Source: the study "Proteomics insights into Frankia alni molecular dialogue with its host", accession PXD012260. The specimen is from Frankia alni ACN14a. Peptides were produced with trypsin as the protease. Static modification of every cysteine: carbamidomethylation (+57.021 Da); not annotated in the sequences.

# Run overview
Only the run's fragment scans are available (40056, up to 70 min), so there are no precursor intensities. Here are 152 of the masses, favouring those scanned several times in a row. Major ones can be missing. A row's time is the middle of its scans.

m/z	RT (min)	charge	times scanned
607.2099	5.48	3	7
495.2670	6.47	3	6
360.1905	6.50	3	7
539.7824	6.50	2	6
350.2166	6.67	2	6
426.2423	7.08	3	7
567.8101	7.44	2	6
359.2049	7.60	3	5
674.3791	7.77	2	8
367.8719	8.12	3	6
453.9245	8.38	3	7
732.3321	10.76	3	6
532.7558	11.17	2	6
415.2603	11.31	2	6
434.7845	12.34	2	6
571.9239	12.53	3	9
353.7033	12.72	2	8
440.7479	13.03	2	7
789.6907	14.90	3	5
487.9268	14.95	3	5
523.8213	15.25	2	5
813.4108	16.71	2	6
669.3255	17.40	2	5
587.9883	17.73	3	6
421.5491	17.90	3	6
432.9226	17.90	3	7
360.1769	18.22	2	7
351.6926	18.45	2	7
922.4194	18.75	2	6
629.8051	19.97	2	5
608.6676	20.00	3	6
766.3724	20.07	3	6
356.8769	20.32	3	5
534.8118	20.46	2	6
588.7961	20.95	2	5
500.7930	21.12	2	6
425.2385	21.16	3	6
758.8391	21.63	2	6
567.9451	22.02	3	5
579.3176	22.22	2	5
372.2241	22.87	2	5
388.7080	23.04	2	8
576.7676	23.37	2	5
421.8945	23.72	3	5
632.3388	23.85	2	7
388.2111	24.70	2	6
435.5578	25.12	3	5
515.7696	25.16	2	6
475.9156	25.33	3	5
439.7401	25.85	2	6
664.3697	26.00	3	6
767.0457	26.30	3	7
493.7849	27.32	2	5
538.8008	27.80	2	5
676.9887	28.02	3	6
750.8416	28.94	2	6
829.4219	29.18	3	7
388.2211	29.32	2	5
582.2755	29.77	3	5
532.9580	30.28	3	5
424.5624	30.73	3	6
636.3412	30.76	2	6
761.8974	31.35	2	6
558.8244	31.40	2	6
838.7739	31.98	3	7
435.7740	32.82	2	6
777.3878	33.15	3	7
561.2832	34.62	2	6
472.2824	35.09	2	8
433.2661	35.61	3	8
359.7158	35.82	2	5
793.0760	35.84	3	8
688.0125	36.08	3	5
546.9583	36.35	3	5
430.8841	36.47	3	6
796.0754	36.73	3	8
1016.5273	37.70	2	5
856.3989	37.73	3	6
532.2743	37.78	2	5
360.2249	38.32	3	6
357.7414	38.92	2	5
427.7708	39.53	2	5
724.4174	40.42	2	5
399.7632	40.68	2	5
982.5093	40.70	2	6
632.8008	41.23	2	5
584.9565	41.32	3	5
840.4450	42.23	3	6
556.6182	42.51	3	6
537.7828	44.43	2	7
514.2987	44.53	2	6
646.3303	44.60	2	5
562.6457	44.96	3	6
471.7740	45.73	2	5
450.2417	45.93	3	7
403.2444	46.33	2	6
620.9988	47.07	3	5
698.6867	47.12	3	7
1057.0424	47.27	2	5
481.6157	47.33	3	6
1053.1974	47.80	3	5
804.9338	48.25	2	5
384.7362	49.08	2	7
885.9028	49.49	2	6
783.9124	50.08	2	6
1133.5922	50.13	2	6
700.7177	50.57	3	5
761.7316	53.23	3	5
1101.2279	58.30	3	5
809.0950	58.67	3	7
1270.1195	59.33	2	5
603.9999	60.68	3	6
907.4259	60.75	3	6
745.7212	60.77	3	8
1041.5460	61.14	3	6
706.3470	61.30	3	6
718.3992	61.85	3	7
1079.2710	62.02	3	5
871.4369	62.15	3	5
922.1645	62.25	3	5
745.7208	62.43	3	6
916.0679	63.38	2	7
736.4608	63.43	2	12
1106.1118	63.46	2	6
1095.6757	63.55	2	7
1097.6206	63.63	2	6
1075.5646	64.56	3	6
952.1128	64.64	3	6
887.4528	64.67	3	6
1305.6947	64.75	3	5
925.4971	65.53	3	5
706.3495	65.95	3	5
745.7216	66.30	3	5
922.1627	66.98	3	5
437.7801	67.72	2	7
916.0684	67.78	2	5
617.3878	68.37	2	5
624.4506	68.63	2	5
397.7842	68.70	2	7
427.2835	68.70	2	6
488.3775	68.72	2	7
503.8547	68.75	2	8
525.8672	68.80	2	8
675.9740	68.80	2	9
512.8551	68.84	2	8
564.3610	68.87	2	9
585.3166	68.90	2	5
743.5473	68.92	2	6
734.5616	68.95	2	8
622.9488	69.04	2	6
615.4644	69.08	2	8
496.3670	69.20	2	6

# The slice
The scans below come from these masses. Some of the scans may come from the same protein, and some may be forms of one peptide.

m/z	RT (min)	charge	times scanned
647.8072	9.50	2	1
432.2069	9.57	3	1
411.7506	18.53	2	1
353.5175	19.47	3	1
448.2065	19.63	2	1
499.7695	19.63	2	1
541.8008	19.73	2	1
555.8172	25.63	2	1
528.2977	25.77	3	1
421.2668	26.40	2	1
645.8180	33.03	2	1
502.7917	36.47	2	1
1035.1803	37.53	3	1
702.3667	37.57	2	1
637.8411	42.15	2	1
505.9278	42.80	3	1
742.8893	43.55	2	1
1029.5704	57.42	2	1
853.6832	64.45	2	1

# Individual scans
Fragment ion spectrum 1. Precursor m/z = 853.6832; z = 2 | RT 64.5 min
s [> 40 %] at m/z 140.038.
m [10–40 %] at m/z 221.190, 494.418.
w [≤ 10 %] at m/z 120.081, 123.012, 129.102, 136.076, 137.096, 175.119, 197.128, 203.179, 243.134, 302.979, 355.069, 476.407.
Call: none found

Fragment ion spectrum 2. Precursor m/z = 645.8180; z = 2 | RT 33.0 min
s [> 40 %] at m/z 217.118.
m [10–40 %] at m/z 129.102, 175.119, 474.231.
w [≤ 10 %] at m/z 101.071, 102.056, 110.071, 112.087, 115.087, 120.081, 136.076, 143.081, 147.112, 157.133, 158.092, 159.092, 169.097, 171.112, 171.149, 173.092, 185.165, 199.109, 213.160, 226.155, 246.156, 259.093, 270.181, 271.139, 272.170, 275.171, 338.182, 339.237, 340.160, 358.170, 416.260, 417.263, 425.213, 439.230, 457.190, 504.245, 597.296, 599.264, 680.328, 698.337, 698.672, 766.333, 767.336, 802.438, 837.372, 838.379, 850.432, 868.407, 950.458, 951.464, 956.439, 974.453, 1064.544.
Call: AAAGSVGTTEEVPT selected as M+1 (prob. 85%)
From: DUF501 domain-containing protein (FRAAL6231, Q0RCH0)
Assigned peaks: 217.12 -> y2; 143.08 -> b2; 271.14 -> b4; 358.17 -> b5; 974.45 -> b11; 102.06 -> y1-H2O; 199.11 -> y2-H2O; 340.16 -> b5-H2O; 439.23 -> b6-H2O; 597.30 -> b8-H2O; 698.34 -> b9-H2O; 956.44 -> b11-H2O; 115.09 -> a2; 259.09 -> EE internal

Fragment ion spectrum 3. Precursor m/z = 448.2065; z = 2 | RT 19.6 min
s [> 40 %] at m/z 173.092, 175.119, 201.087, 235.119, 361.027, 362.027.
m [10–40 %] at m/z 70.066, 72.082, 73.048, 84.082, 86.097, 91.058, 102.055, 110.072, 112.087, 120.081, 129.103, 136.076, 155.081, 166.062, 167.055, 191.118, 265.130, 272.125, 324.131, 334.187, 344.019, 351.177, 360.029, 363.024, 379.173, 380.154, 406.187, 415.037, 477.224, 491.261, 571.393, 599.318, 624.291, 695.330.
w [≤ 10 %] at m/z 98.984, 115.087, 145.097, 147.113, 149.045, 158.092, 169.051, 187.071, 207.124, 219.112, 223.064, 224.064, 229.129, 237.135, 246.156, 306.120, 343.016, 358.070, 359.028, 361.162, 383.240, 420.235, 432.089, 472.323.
Call: AEAFAACR (prob. 98%)
From: Molybdopterin synthase catalytic subunit 1 (moaE, Q0RD19)
Assigned peaks: 175.12 -> y1; 406.19 -> y3; 477.22 -> y4; 624.29 -> y5; 695.33 -> y6; 201.09 -> b2; 272.13 -> b3; 158.09 -> y1-NH3; 173.09 -> a2; 102.06 -> imm E; 112.09 -> imm R-NH3; 120.08 -> imm F

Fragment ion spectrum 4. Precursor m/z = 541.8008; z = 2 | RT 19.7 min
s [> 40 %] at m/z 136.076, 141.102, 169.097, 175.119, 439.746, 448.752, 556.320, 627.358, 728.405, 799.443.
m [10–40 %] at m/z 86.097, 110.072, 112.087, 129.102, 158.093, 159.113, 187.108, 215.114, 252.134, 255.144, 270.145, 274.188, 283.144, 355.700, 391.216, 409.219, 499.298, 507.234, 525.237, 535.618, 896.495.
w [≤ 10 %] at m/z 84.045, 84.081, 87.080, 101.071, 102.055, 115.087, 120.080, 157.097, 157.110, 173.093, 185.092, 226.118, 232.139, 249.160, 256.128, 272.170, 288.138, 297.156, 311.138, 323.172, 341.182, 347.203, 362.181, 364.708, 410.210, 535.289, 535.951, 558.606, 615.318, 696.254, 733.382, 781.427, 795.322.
Call: VSPATAGPQVR (prob. 99%)
From: Glycoside hydrolase family 5 C-terminal domain-containing protein (FRAAL5086, Q0RFL6)
Assigned peaks: 175.12 -> y1; 274.19 -> y2; 499.30 -> y4; 556.32 -> y5; 627.36 -> y6; 728.41 -> y7; 364.71 -> y7++; 799.44 -> y8; 896.50 -> y9; 448.75 -> y9++; 187.11 -> b2; 157.11 -> y1-H2O; 158.09 -> y1-NH3; 355.70 -> y7-H2O++; 781.43 -> y8-H2O; 391.22 -> y8-H2O++; 439.75 -> y9-H2O++; 169.10 -> b2-H2O; 159.11 -> a2; 157.10 -> SP-CO internal; 173.09 -> AT internal; 185.09 -> SP internal; 226.12 -> PQ internal; 252.13 -> PAT-H2O internal; 256.13 -> SPA internal; 270.15 -> PAT internal; 341.18 -> PATA internal; 84.05 -> imm Q-NH3; 101.07 -> imm Q; 112.09 -> imm R-NH3

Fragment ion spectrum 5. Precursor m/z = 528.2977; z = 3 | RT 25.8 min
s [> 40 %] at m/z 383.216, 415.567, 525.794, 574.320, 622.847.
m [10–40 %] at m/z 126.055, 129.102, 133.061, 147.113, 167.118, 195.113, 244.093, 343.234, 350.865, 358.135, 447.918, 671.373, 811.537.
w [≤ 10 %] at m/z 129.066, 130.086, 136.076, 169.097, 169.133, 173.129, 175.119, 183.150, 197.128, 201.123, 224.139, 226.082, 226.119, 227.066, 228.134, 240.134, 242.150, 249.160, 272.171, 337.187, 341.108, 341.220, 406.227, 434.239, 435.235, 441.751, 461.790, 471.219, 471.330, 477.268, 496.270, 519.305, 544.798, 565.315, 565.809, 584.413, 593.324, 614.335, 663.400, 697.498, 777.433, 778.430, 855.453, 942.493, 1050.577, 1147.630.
Call: GALPPPPAAPAGSARPR (prob. 99%)
From: Mixed type I polyketide synthase-non ribosomal peptide synthetase (FRAAL1880, Q0RPK1)
Assigned peaks: 175.12 -> y1; 272.17 -> y2; 406.23 -> y8++; 441.75 -> y9++; 477.27 -> y10++; 1050.58 -> y11; 525.79 -> y11++; 1147.63 -> y12; 574.32 -> y12++; 622.85 -> y13++; 671.37 -> y14++; 447.92 -> y14+++; 129.07 -> b2; 242.15 -> b3; 565.32 -> y12-H2O++; 565.81 -> y12-NH3++; 614.34 -> y13-NH3++; 224.14 -> b3-H2O; 226.12 -> PAG internal; 240.13 -> PAA internal; 337.19 -> PPAA internal; 434.24 -> PPPAA internal
Probable second peptide in the scan: DQNLLKPVK (2+, m/z 527.82): 147.11 -> y1; 244.09 -> b2; 343.23 -> y3; 358.14 -> b3; 471.22 -> b4; 471.33 -> y4; 584.41 -> y5; 697.50 -> y6; 811.54 -> y7

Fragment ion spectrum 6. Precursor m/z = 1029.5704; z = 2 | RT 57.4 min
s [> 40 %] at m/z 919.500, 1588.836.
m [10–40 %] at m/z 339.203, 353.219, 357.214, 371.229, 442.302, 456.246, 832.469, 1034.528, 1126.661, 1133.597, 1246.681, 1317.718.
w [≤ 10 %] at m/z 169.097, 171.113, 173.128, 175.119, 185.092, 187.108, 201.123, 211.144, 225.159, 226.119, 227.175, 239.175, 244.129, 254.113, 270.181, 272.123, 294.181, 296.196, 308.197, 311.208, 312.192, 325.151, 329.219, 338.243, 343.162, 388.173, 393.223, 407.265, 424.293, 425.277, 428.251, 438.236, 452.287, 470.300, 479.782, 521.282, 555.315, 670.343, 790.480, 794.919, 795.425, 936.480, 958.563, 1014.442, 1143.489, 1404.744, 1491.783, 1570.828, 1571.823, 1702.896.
Call: LGVSLPSSALVDSPTLGAFAR (prob. 99%)
From: Mixed type I polyketide synthase-non ribosomal peptide synthetase (FRAAL1880, Q0RPK1)
Assigned peaks: 175.12 -> y1; 393.22 -> y3; 521.28 -> y5; 832.47 -> y8; 919.50 -> y9; 1034.53 -> y10; 1133.60 -> y11; 1246.68 -> y12; 1317.72 -> y13; 1404.74 -> y14; 1491.78 -> y15; 1588.84 -> y16; 794.92 -> y16++; 171.11 -> b2; 270.18 -> b3; 357.21 -> b4; 470.30 -> b5; 1570.83 -> y16-H2O; 339.20 -> b4-H2O; 452.29 -> b5-H2O; 329.22 -> a4; 442.30 -> a5; 169.10 -> VS-H2O internal; 173.13 -> SL-CO internal; 185.09 -> PS internal; 187.11 -> VS internal; 201.12 -> SL internal; 211.14 -> LP internal; 226.12 -> GVS-H2O internal; 244.13 -> GVS internal; 254.11 -> PSS-H2O internal; 272.12 -> PSS internal; 294.18 -> PTL-H2O internal; 312.19 -> PTL internal; 343.16 -> PSSA internal; 371.23 -> SALV internal; 456.25 -> PSSAL internal; 555.32 -> PSSALV internal; 795.43 -> y16++ isotope; 1571.82 -> y16-H2O isotope

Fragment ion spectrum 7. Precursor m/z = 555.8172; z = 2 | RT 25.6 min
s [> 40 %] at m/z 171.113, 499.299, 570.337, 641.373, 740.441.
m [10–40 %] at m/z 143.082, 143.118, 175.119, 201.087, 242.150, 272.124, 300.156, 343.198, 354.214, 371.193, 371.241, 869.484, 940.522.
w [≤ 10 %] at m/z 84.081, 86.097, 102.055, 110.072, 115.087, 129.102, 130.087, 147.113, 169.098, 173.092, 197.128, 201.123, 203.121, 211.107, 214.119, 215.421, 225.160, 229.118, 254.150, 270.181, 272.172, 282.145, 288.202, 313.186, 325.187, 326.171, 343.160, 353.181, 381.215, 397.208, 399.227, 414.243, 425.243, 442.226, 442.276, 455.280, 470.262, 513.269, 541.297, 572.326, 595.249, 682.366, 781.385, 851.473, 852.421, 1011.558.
Call: VAAEVAAGAPVR (prob. 99%)
From: Molybdopterin synthase catalytic subunit 1 (moaE, Q0RD19)
Assigned peaks: 175.12 -> y1; 371.24 -> y3; 442.28 -> y4; 499.30 -> y5; 570.34 -> y6; 641.37 -> y7; 740.44 -> y8; 869.48 -> y9; 940.52 -> y10; 1011.56 -> y11; 171.11 -> b2; 242.15 -> b3; 371.19 -> b4; 470.26 -> b5; 541.30 -> b6; 354.21 -> y3-NH3; 851.47 -> y9-H2O; 353.18 -> b4-H2O; 143.12 -> a2; 343.20 -> a4; 115.09 -> AA-CO internal; 143.08 -> AA internal; 169.10 -> AP internal; 173.09 -> AE-CO internal; 197.13 -> PV internal; 201.09 -> AE internal; 201.12 -> EV-CO internal; 211.11 -> EV-H2O internal; 229.12 -> EV internal; 272.12 -> AAE internal; 282.15 -> AEV-H2O internal; 300.16 -> AEV internal; 325.19 -> GAPV internal; 102.06 -> imm E

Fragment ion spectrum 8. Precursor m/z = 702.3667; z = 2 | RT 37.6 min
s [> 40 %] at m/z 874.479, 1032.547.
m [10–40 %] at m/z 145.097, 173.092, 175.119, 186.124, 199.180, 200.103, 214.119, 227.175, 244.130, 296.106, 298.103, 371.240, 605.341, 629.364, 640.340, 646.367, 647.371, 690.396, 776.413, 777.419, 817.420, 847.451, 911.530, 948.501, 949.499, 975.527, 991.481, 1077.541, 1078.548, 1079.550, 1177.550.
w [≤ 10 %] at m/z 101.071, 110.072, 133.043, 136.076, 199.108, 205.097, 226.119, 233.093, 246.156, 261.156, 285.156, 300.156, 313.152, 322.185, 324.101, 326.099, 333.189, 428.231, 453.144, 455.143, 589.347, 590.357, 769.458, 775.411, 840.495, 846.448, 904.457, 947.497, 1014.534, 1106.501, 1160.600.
Call: TAAQGTPSPLFSAR (prob. 99%)
From: Aminopyrimidine aminohydrolase (FRAAL1555, Q0RQG4)
Assigned peaks: 175.12 -> y1; 246.16 -> y2; 333.19 -> y3; 690.40 -> y6; 777.42 -> y7; 874.48 -> y8; 975.53 -> y9; 1032.55 -> y10; 1160.60 -> y11; 173.09 -> b2; 244.13 -> b3; 1014.53 -> y10-H2O; 226.12 -> b3-H2O; 145.10 -> a2; 101.07 -> imm Q
Probable second peptide in the scan: LLADSSPDPVYAR (2+, m/z 702.36): 227.18 -> b2; 605.34 -> y5; 817.42 -> y7; 904.46 -> y8; 991.48 -> y9; 1177.55 -> y11

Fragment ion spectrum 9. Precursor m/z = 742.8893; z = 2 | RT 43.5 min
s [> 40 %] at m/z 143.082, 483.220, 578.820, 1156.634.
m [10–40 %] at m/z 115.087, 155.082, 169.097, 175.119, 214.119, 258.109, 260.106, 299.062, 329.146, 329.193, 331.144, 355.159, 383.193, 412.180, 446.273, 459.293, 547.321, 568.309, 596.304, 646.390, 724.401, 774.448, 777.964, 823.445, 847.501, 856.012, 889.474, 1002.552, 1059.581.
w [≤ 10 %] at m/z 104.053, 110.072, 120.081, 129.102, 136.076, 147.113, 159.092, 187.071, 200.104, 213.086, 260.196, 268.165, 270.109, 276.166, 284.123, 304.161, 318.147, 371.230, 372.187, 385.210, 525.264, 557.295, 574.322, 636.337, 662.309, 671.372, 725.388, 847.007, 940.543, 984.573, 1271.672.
Call: AAADPGLDQVTGLTR (prob. 99%)
From: Glycoside hydrolase family 5 C-terminal domain-containing protein (FRAAL5086, Q0RFL6)
Assigned peaks: 175.12 -> y1; 276.17 -> y2; 446.27 -> y4; 547.32 -> y5; 646.39 -> y6; 774.45 -> y7; 889.47 -> y8; 1002.55 -> y9; 1059.58 -> y10; 1156.63 -> y11; 578.82 -> y11++; 1271.67 -> y12; 636.34 -> y12++; 143.08 -> b2; 214.12 -> b3; 329.15 -> b4; 483.22 -> b6; 596.30 -> b7; 115.09 -> a2; 568.31 -> a7; 155.08 -> PG internal; 187.07 -> AD internal; 213.09 -> DP internal; 258.11 -> AAD internal; 268.17 -> PGL internal; 270.11 -> DPG internal; 284.12 -> ADP internal; 355.16 -> AADP internal; 371.23 -> VTGL internal; 383.19 -> DPGL internal

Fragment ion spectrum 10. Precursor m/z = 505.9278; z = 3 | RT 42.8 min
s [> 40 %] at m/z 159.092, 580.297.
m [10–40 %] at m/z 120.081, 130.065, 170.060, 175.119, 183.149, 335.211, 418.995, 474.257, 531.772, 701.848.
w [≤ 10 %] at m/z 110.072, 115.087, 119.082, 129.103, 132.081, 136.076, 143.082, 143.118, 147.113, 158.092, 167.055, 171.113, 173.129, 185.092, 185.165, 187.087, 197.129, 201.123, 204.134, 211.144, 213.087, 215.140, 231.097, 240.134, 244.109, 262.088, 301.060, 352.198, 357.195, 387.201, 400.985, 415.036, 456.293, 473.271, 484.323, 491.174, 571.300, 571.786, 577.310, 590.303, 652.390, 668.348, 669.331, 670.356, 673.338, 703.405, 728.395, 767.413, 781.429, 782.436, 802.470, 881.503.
Call: LGWPDYDGRPALR (prob. 99%)
From: acetyl-CoA carboxytransferase (FRAAL1154, Q0RRK2)
Assigned peaks: 175.12 -> y1; 456.29 -> y4; 335.21 -> y6++; 474.26 -> y8++; 531.77 -> y9++; 580.30 -> y10++; 387.20 -> y10+++; 673.34 -> y11++; 701.85 -> y12++; 171.11 -> b2; 357.20 -> b3; 158.09 -> y1-NH3; 652.39 -> y6-NH3; 767.41 -> y7-NH3; 571.79 -> y10-NH3++; 143.12 -> a2; 185.09 -> PD-CO internal; 213.09 -> PD internal; 244.11 -> GW internal; 136.08 -> imm Y; 159.09 -> imm W

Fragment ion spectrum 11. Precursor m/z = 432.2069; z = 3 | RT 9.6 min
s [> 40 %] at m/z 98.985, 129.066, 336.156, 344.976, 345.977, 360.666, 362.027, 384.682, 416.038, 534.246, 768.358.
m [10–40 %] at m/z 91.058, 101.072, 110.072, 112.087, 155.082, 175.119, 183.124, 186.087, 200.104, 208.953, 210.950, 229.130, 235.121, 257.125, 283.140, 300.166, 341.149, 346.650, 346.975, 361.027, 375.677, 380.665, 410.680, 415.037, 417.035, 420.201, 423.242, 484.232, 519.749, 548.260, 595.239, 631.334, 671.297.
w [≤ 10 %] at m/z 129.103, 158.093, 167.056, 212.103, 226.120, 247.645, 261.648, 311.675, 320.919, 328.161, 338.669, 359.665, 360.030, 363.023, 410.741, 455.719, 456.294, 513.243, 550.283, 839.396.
Call: AGAGAGAAPHGGGGMR (prob. 99%)
From: acetyl-CoA carboxytransferase (FRAAL1154, Q0RRK2)
Assigned peaks: 175.12 -> y1; 420.20 -> y4; 534.25 -> y6; 336.16 -> y7++; 768.36 -> y8; 384.68 -> y8++; 839.40 -> y9; 455.72 -> y10++; 484.23 -> y11++; 519.75 -> y12++; 548.26 -> y13++; 129.07 -> b2; 200.10 -> b3; 257.13 -> b4; 328.16 -> b5; 158.09 -> y1-NH3; 101.07 -> a2; 229.13 -> a4; 300.17 -> a5; 186.09 -> GAG internal; 110.07 -> imm H; 112.09 -> imm R-NH3

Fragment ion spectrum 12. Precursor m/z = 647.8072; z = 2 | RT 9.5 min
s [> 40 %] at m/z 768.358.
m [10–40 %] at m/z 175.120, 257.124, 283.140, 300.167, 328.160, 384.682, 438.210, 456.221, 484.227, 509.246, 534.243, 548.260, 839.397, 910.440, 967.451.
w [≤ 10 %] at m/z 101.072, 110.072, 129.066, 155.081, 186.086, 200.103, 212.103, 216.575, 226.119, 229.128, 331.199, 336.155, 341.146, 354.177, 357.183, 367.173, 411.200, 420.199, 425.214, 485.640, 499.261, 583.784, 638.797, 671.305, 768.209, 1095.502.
The same neutral mass as scan 11, at another charge and at about the same time. Shared peaks include that scan's y1, y4, y6, y8, y8++, y9, y11++ and y13++.
Call: AGAGAGAAPHGGGGMR (prob. 99%)
From: acetyl-CoA carboxytransferase (FRAAL1154, Q0RRK2)
Assigned peaks: 175.12 -> y1; 420.20 -> y4; 534.24 -> y6; 671.31 -> y7; 768.36 -> y8; 384.68 -> y8++; 839.40 -> y9; 910.44 -> y10; 967.45 -> y11; 484.23 -> y11++; 1095.50 -> y13; 548.26 -> y13++; 583.78 -> y14++; 129.07 -> b2; 200.10 -> b3; 257.12 -> b4; 328.16 -> b5; 456.22 -> b7; 438.21 -> b12++; 367.17 -> b6-H2O; 509.25 -> b8-H2O; 101.07 -> a2; 229.13 -> a4; 300.17 -> a5; 638.80 -> p-H2O++; 186.09 -> GAG internal; 110.07 -> imm H

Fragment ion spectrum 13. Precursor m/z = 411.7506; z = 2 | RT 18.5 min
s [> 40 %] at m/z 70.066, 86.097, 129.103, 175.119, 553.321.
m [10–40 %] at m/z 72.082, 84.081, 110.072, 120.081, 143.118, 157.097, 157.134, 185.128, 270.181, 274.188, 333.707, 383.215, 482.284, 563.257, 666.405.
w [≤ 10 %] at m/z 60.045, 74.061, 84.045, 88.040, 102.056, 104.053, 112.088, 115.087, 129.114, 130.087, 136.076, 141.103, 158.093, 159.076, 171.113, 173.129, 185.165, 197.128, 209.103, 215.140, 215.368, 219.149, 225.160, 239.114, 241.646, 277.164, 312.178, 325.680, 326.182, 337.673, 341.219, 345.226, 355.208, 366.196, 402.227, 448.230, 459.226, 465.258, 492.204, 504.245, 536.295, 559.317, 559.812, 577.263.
Call: GVLAVAHR (prob. 99%)
From: DUF501 domain-containing protein (FRAAL6231, Q0RCH0)
Assigned peaks: 175.12 -> y1; 312.18 -> y2; 383.22 -> y3; 482.28 -> y4; 241.65 -> y4++; 553.32 -> y5; 277.16 -> y5++; 666.41 -> y6; 333.71 -> y6++; 157.10 -> b2; 270.18 -> b3; 341.22 -> b4; 158.09 -> y1-NH3; 465.26 -> y4-NH3; 536.30 -> y5-NH3; 129.10 -> a2; 143.12 -> AV-CO internal; 157.13 -> LA-CO internal; 171.11 -> AV internal; 185.13 -> LA internal; 209.10 -> AH internal; 72.08 -> imm V; 86.10 -> imm L/I; 110.07 -> imm H; 112.09 -> imm R-NH3; 129.11 -> imm R

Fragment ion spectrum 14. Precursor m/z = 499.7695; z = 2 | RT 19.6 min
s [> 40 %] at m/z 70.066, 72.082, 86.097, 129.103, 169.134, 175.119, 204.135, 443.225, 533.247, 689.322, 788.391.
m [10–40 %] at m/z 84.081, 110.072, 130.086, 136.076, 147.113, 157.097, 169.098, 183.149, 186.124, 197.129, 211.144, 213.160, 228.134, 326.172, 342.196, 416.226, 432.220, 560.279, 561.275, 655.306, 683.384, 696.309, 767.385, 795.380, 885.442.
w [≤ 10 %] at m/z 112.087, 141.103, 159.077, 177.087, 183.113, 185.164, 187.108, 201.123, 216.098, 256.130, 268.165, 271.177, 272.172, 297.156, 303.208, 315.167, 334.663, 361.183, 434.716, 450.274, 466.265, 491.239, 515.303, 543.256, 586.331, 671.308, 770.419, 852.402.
Call: IPVEQAADR (prob. 99%)
From: acetyl-CoA carboxytransferase (FRAAL1154, Q0RRK2)
Assigned peaks: 175.12 -> y1; 361.18 -> y3; 432.22 -> y4; 560.28 -> y5; 689.32 -> y6; 788.39 -> y7; 885.44 -> y8; 443.23 -> y8++; 211.14 -> b2; 543.26 -> y5-NH3; 671.31 -> y6-H2O; 434.72 -> y8-NH3++; 183.15 -> a2; 169.13 -> PV-CO internal; 197.13 -> PV internal; 326.17 -> PVE internal; 70.07 -> imm P; 72.08 -> imm V; 86.10 -> imm L/I; 112.09 -> imm R-NH3
Probable second peptide in the scan: RFNDYVGK (2+, m/z 499.76): 147.11 -> y1; 204.14 -> y2; 466.27 -> y4; 533.25 -> b4; 696.31 -> b5; 795.38 -> b6; 852.40 -> b7

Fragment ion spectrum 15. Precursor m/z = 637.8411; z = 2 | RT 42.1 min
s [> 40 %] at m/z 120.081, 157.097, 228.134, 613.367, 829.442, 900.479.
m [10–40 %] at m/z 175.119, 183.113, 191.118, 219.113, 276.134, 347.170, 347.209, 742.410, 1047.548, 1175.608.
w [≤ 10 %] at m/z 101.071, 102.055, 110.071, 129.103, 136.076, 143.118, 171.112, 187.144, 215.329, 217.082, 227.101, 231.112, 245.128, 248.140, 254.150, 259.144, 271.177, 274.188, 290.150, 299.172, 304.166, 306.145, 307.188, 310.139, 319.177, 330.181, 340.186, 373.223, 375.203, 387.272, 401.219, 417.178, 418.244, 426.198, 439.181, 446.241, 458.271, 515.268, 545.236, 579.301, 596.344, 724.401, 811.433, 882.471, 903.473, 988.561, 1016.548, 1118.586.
Call: VGAFASEPELVR (prob. 99%)
From: Aminopyrimidine aminohydrolase (FRAAL1555, Q0RQG4)
Assigned peaks: 175.12 -> y1; 274.19 -> y2; 387.27 -> y3; 613.37 -> y5; 742.41 -> y6; 829.44 -> y7; 900.48 -> y8; 1047.55 -> y9; 1118.59 -> y10; 1175.61 -> y11; 157.10 -> b2; 228.13 -> b3; 375.20 -> b4; 446.24 -> b5; 596.34 -> y5-NH3; 724.40 -> y6-H2O; 811.43 -> y7-H2O; 882.47 -> y8-H2O; 579.30 -> y11-H2O++; 129.10 -> a2; 347.21 -> a4; 418.24 -> a5; 191.12 -> AF-CO internal; 217.08 -> SE internal; 219.11 -> AF internal; 227.10 -> EP internal; 276.13 -> GAF internal; 290.15 -> AFA internal; 306.15 -> FAS internal; 340.19 -> PEL internal; 347.17 -> GAFA internal; 102.06 -> imm E; 120.08 -> imm F

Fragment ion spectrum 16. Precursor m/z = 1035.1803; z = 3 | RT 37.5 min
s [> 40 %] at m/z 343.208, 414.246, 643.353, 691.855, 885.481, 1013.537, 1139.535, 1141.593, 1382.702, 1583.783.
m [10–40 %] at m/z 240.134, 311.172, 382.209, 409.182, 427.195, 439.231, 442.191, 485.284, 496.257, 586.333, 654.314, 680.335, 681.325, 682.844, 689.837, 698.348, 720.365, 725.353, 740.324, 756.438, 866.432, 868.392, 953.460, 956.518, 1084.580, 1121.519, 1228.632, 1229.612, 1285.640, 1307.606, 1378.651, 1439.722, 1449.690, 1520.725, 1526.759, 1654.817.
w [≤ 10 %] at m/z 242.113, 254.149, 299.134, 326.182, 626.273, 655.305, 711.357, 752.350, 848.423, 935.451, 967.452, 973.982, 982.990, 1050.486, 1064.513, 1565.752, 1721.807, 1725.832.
Call: ATVGAGGPSPASGEPAAAAGSGPGSGAGAELGTAAPAR (prob. 90%)
From: Molybdopterin synthase catalytic subunit 1 (moaE, Q0RD19)
Assigned peaks: 343.21 -> y3; 414.25 -> y4; 485.28 -> y5; 586.33 -> y6; 643.35 -> y7; 756.44 -> y8; 885.48 -> y9; 956.52 -> y10; 1013.54 -> y11; 1084.58 -> y12; 1141.59 -> y13; 1228.63 -> y14; 1285.64 -> y15; 1382.70 -> y16; 691.86 -> y16++; 1439.72 -> y17; 720.37 -> y17++; 1526.76 -> y18; 1583.78 -> y19; 1654.82 -> y20; 1725.83 -> y21; 982.99 -> y24++; 698.35 -> b9; 866.43 -> b11; 953.46 -> b12; 1139.54 -> b14; 1307.61 -> b16; 1378.65 -> b17; 1449.69 -> b18; 1520.73 -> b19; 1721.81 -> b22; 326.18 -> y3-NH3; 682.84 -> y16-H2O++; 711.36 -> y17-H2O++; 1565.75 -> y19-H2O; 973.98 -> y24-H2O++; 254.15 -> b3-H2O; 311.17 -> b4-H2O; 382.21 -> b5-H2O; 439.23 -> b6-H2O; 496.26 -> b7-H2O; 680.34 -> b9-H2O; 848.42 -> b11-H2O; 935.45 -> b12-H2O; 1121.52 -> b14-H2O; 240.13 -> PAA internal; 242.11 -> GPS internal; 299.13 -> GGPS internal; 427.20 -> PGSGAG internal; 442.19 -> PASGE internal

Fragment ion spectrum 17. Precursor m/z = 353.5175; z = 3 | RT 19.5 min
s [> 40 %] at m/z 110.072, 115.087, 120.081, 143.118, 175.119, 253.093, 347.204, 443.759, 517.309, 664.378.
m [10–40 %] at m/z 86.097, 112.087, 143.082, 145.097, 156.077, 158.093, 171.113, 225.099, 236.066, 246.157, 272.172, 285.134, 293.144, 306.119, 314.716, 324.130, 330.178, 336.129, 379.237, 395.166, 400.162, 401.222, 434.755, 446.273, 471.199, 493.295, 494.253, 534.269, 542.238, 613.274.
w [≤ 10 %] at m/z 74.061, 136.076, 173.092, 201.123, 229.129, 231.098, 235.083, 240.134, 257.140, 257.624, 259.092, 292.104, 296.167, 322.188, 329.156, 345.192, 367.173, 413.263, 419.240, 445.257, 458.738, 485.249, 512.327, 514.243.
Call: AADHFAVTAR (prob. 99%)
From: Aminopyrimidine aminohydrolase (FRAAL1555, Q0RQG4)
Assigned peaks: 175.12 -> y1; 246.16 -> y2; 347.20 -> y3; 446.27 -> y4; 517.31 -> y5; 664.38 -> y6; 401.22 -> y7++; 458.74 -> y8++; 494.25 -> y9++; 143.08 -> b2; 395.17 -> b4; 542.24 -> b5; 613.27 -> b6; 158.09 -> y1-NH3; 229.13 -> y2-NH3; 330.18 -> y3-NH3; 485.25 -> y9-H2O++; 115.09 -> a2; 367.17 -> a4; 514.24 -> a5; 143.12 -> AV-CO internal; 145.10 -> TA-CO internal; 171.11 -> AV internal; 173.09 -> TA internal; 201.12 -> VT internal; 225.10 -> DH-CO internal; 253.09 -> DH internal; 257.14 -> HF-CO internal; 285.13 -> HF internal; 324.13 -> ADH internal; 400.16 -> DHF internal; 471.20 -> ADHF internal; 74.06 -> imm T; 110.07 -> imm H; 112.09 -> imm R-NH3; 120.08 -> imm F

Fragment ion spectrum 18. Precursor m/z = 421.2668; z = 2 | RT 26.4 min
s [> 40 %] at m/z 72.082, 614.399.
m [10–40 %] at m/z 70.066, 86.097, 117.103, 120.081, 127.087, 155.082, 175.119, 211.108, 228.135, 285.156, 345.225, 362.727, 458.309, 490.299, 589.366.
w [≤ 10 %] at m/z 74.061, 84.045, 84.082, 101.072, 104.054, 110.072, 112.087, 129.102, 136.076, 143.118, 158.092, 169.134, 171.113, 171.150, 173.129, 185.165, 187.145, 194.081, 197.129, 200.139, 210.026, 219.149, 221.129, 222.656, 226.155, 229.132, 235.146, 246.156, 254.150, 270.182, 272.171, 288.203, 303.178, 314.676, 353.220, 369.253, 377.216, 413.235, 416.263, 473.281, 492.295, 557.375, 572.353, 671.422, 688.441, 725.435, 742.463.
Call: VQGVLVAR (prob. 90%); else AVVVAVGAR (prob. 5%)
The fragments do not clearly separate these candidates.
From: ATP phosphoribosyltransferase (hisG, Q0RBH3)
Assigned peaks (best match): 175.12 -> y1; 246.16 -> y2; 345.23 -> y3; 458.31 -> y4; 557.38 -> y5; 614.40 -> y6; 742.46 -> y7; 228.14 -> b2; 285.16 -> b3; 158.09 -> y1-NH3; 229.13 -> y2-NH3; 725.44 -> y7-NH3; 211.11 -> b2-NH3; 200.14 -> a2; 143.12 -> VA-CO internal; 171.11 -> VA internal; 270.18 -> GVL internal; 369.25 -> GVLV internal; 72.08 -> imm V; 84.05 -> imm Q-NH3; 86.10 -> imm L/I; 101.07 -> imm Q; 112.09 -> imm R-NH3
Probable second peptide in the scan: GPVVLTTR (2+, m/z 421.76): 155.08 -> b2; 254.15 -> b3; 353.22 -> b4; 377.22 -> y3; 490.30 -> y4; 589.37 -> y5; 688.44 -> y6

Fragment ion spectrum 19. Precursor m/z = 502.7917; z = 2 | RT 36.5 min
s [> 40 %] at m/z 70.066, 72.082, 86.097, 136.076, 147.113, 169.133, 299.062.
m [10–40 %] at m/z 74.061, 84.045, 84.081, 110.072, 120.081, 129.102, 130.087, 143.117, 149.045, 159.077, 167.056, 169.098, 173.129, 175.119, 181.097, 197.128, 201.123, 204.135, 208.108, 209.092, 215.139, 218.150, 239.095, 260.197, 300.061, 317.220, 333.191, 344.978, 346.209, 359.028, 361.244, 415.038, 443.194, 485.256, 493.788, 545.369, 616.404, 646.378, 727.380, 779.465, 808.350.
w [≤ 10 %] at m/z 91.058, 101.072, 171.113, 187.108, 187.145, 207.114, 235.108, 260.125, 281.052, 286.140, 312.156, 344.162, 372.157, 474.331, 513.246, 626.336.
Call: QPYAAITLK (prob. 99%)
From: TetR-family transcriptional regulator (FRAAL3795, Q0RJ74)
Assigned peaks: 147.11 -> y1; 260.20 -> y2; 361.24 -> y3; 474.33 -> y4; 545.37 -> y5; 616.40 -> y6; 779.47 -> y7; 129.10 -> y1-H2O; 130.09 -> y1-NH3; 208.11 -> b2-H2O; 209.09 -> b2-NH3; 372.16 -> b3-NH3; 443.19 -> b4-NH3; 513.25 -> b5-H2O; 626.34 -> b6-H2O; 727.38 -> b7-H2O; 101.07 -> a1; 493.79 -> p-H2O++; 187.15 -> IT-CO internal; 197.13 -> IT-H2O internal; 207.11 -> YA-CO internal; 215.14 -> IT internal; 235.11 -> YA internal; 70.07 -> imm P; 74.06 -> imm T; 84.05 -> imm Q-NH3; 84.08 -> imm K-NH3; 86.10 -> imm L/I; 136.08 -> imm Y

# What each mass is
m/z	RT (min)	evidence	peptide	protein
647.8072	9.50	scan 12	AGAGAGAAPHGGGGMR	acetyl-CoA carboxytransferase (Q0RRK2)
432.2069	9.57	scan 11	AGAGAGAAPHGGGGMR	acetyl-CoA carboxytransferase (Q0RRK2)
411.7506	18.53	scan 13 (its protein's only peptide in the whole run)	GVLAVAHR	DUF501 domain-containing protein (Q0RCH0) (rests on one peptide)
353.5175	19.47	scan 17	AADHFAVTAR	Aminopyrimidine aminohydrolase (Q0RQG4)
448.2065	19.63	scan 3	AEAFAACR	moaE
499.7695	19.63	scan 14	IPVEQAADR	acetyl-CoA carboxytransferase (Q0RRK2)
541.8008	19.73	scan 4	VSPATAGPQVR	Glycoside hydrolase family 5 C-terminal domain-containing protein (Q0RFL6)
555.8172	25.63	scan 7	VAAEVAAGAPVR	moaE
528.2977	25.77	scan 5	GALPPPPAAPAGSARPR	Mixed type I polyketide synthase-non ribosomal peptide synthetase (Q0RPK1)
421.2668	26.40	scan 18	VQGVLVAR	hisG
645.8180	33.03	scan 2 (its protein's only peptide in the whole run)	AAAGSVGTTEEVPT selected as M+1	DUF501 domain-containing protein (Q0RCH0) (rests on one peptide)
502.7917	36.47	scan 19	QPYAAITLK	TetR-family transcriptional regulator (Q0RJ74)
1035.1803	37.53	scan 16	ATVGAGGPSPASGEPAAAAGSGPGSGAGAELGTAAPAR	moaE
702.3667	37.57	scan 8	TAAQGTPSPLFSAR	Aminopyrimidine aminohydrolase (Q0RQG4)
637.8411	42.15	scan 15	VGAFASEPELVR	Aminopyrimidine aminohydrolase (Q0RQG4)
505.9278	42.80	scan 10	LGWPDYDGRPALR	acetyl-CoA carboxytransferase (Q0RRK2)
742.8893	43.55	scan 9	AAADPGLDQVTGLTR	Glycoside hydrolase family 5 C-terminal domain-containing protein (Q0RFL6)
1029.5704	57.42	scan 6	LGVSLPSSALVDSPTLGAFAR	Mixed type I polyketide synthase-non ribosomal peptide synthetase (Q0RPK1)
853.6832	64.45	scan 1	not assigned	-

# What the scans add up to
- Scans 2 and 13: 2 peptides of DUF501 domain-containing protein (FRAAL6231, Q0RCH0). These scans cover residues 43-50 and 201-214 of its 214 residues.
- Scans 3, 7 and 16: 3 peptides of Molybdopterin synthase catalytic subunit 1 (moaE, Q0RD19). These scans cover residues 21-58, 120-131 and 159-166 of its 195 residues.
- Scans 4 and 9: 2 peptides of Glycoside hydrolase family 5 C-terminal domain-containing protein (FRAAL5086, Q0RFL6). These scans cover residues 84-98 and 343-353 of its 479 residues.
- Scans 5 and 6: 2 peptides of Mixed type I polyketide synthase-non ribosomal peptide synthetase (FRAAL1880, Q0RPK1). These scans cover residues 560-576 and 623-643 of its 941 residues.
- Scans 8, 15 and 17: 3 peptides of Aminopyrimidine aminohydrolase (FRAAL1555, Q0RQG4). These scans cover residues 2-15 and 200-221 of its 238 residues.
- Scans 10, 11, 12 and 14: 3 peptides of acetyl-CoA carboxytransferase (FRAAL1154, Q0RRK2). These scans cover residues 12-24, 307-322 and 440-448 of its 509 residues.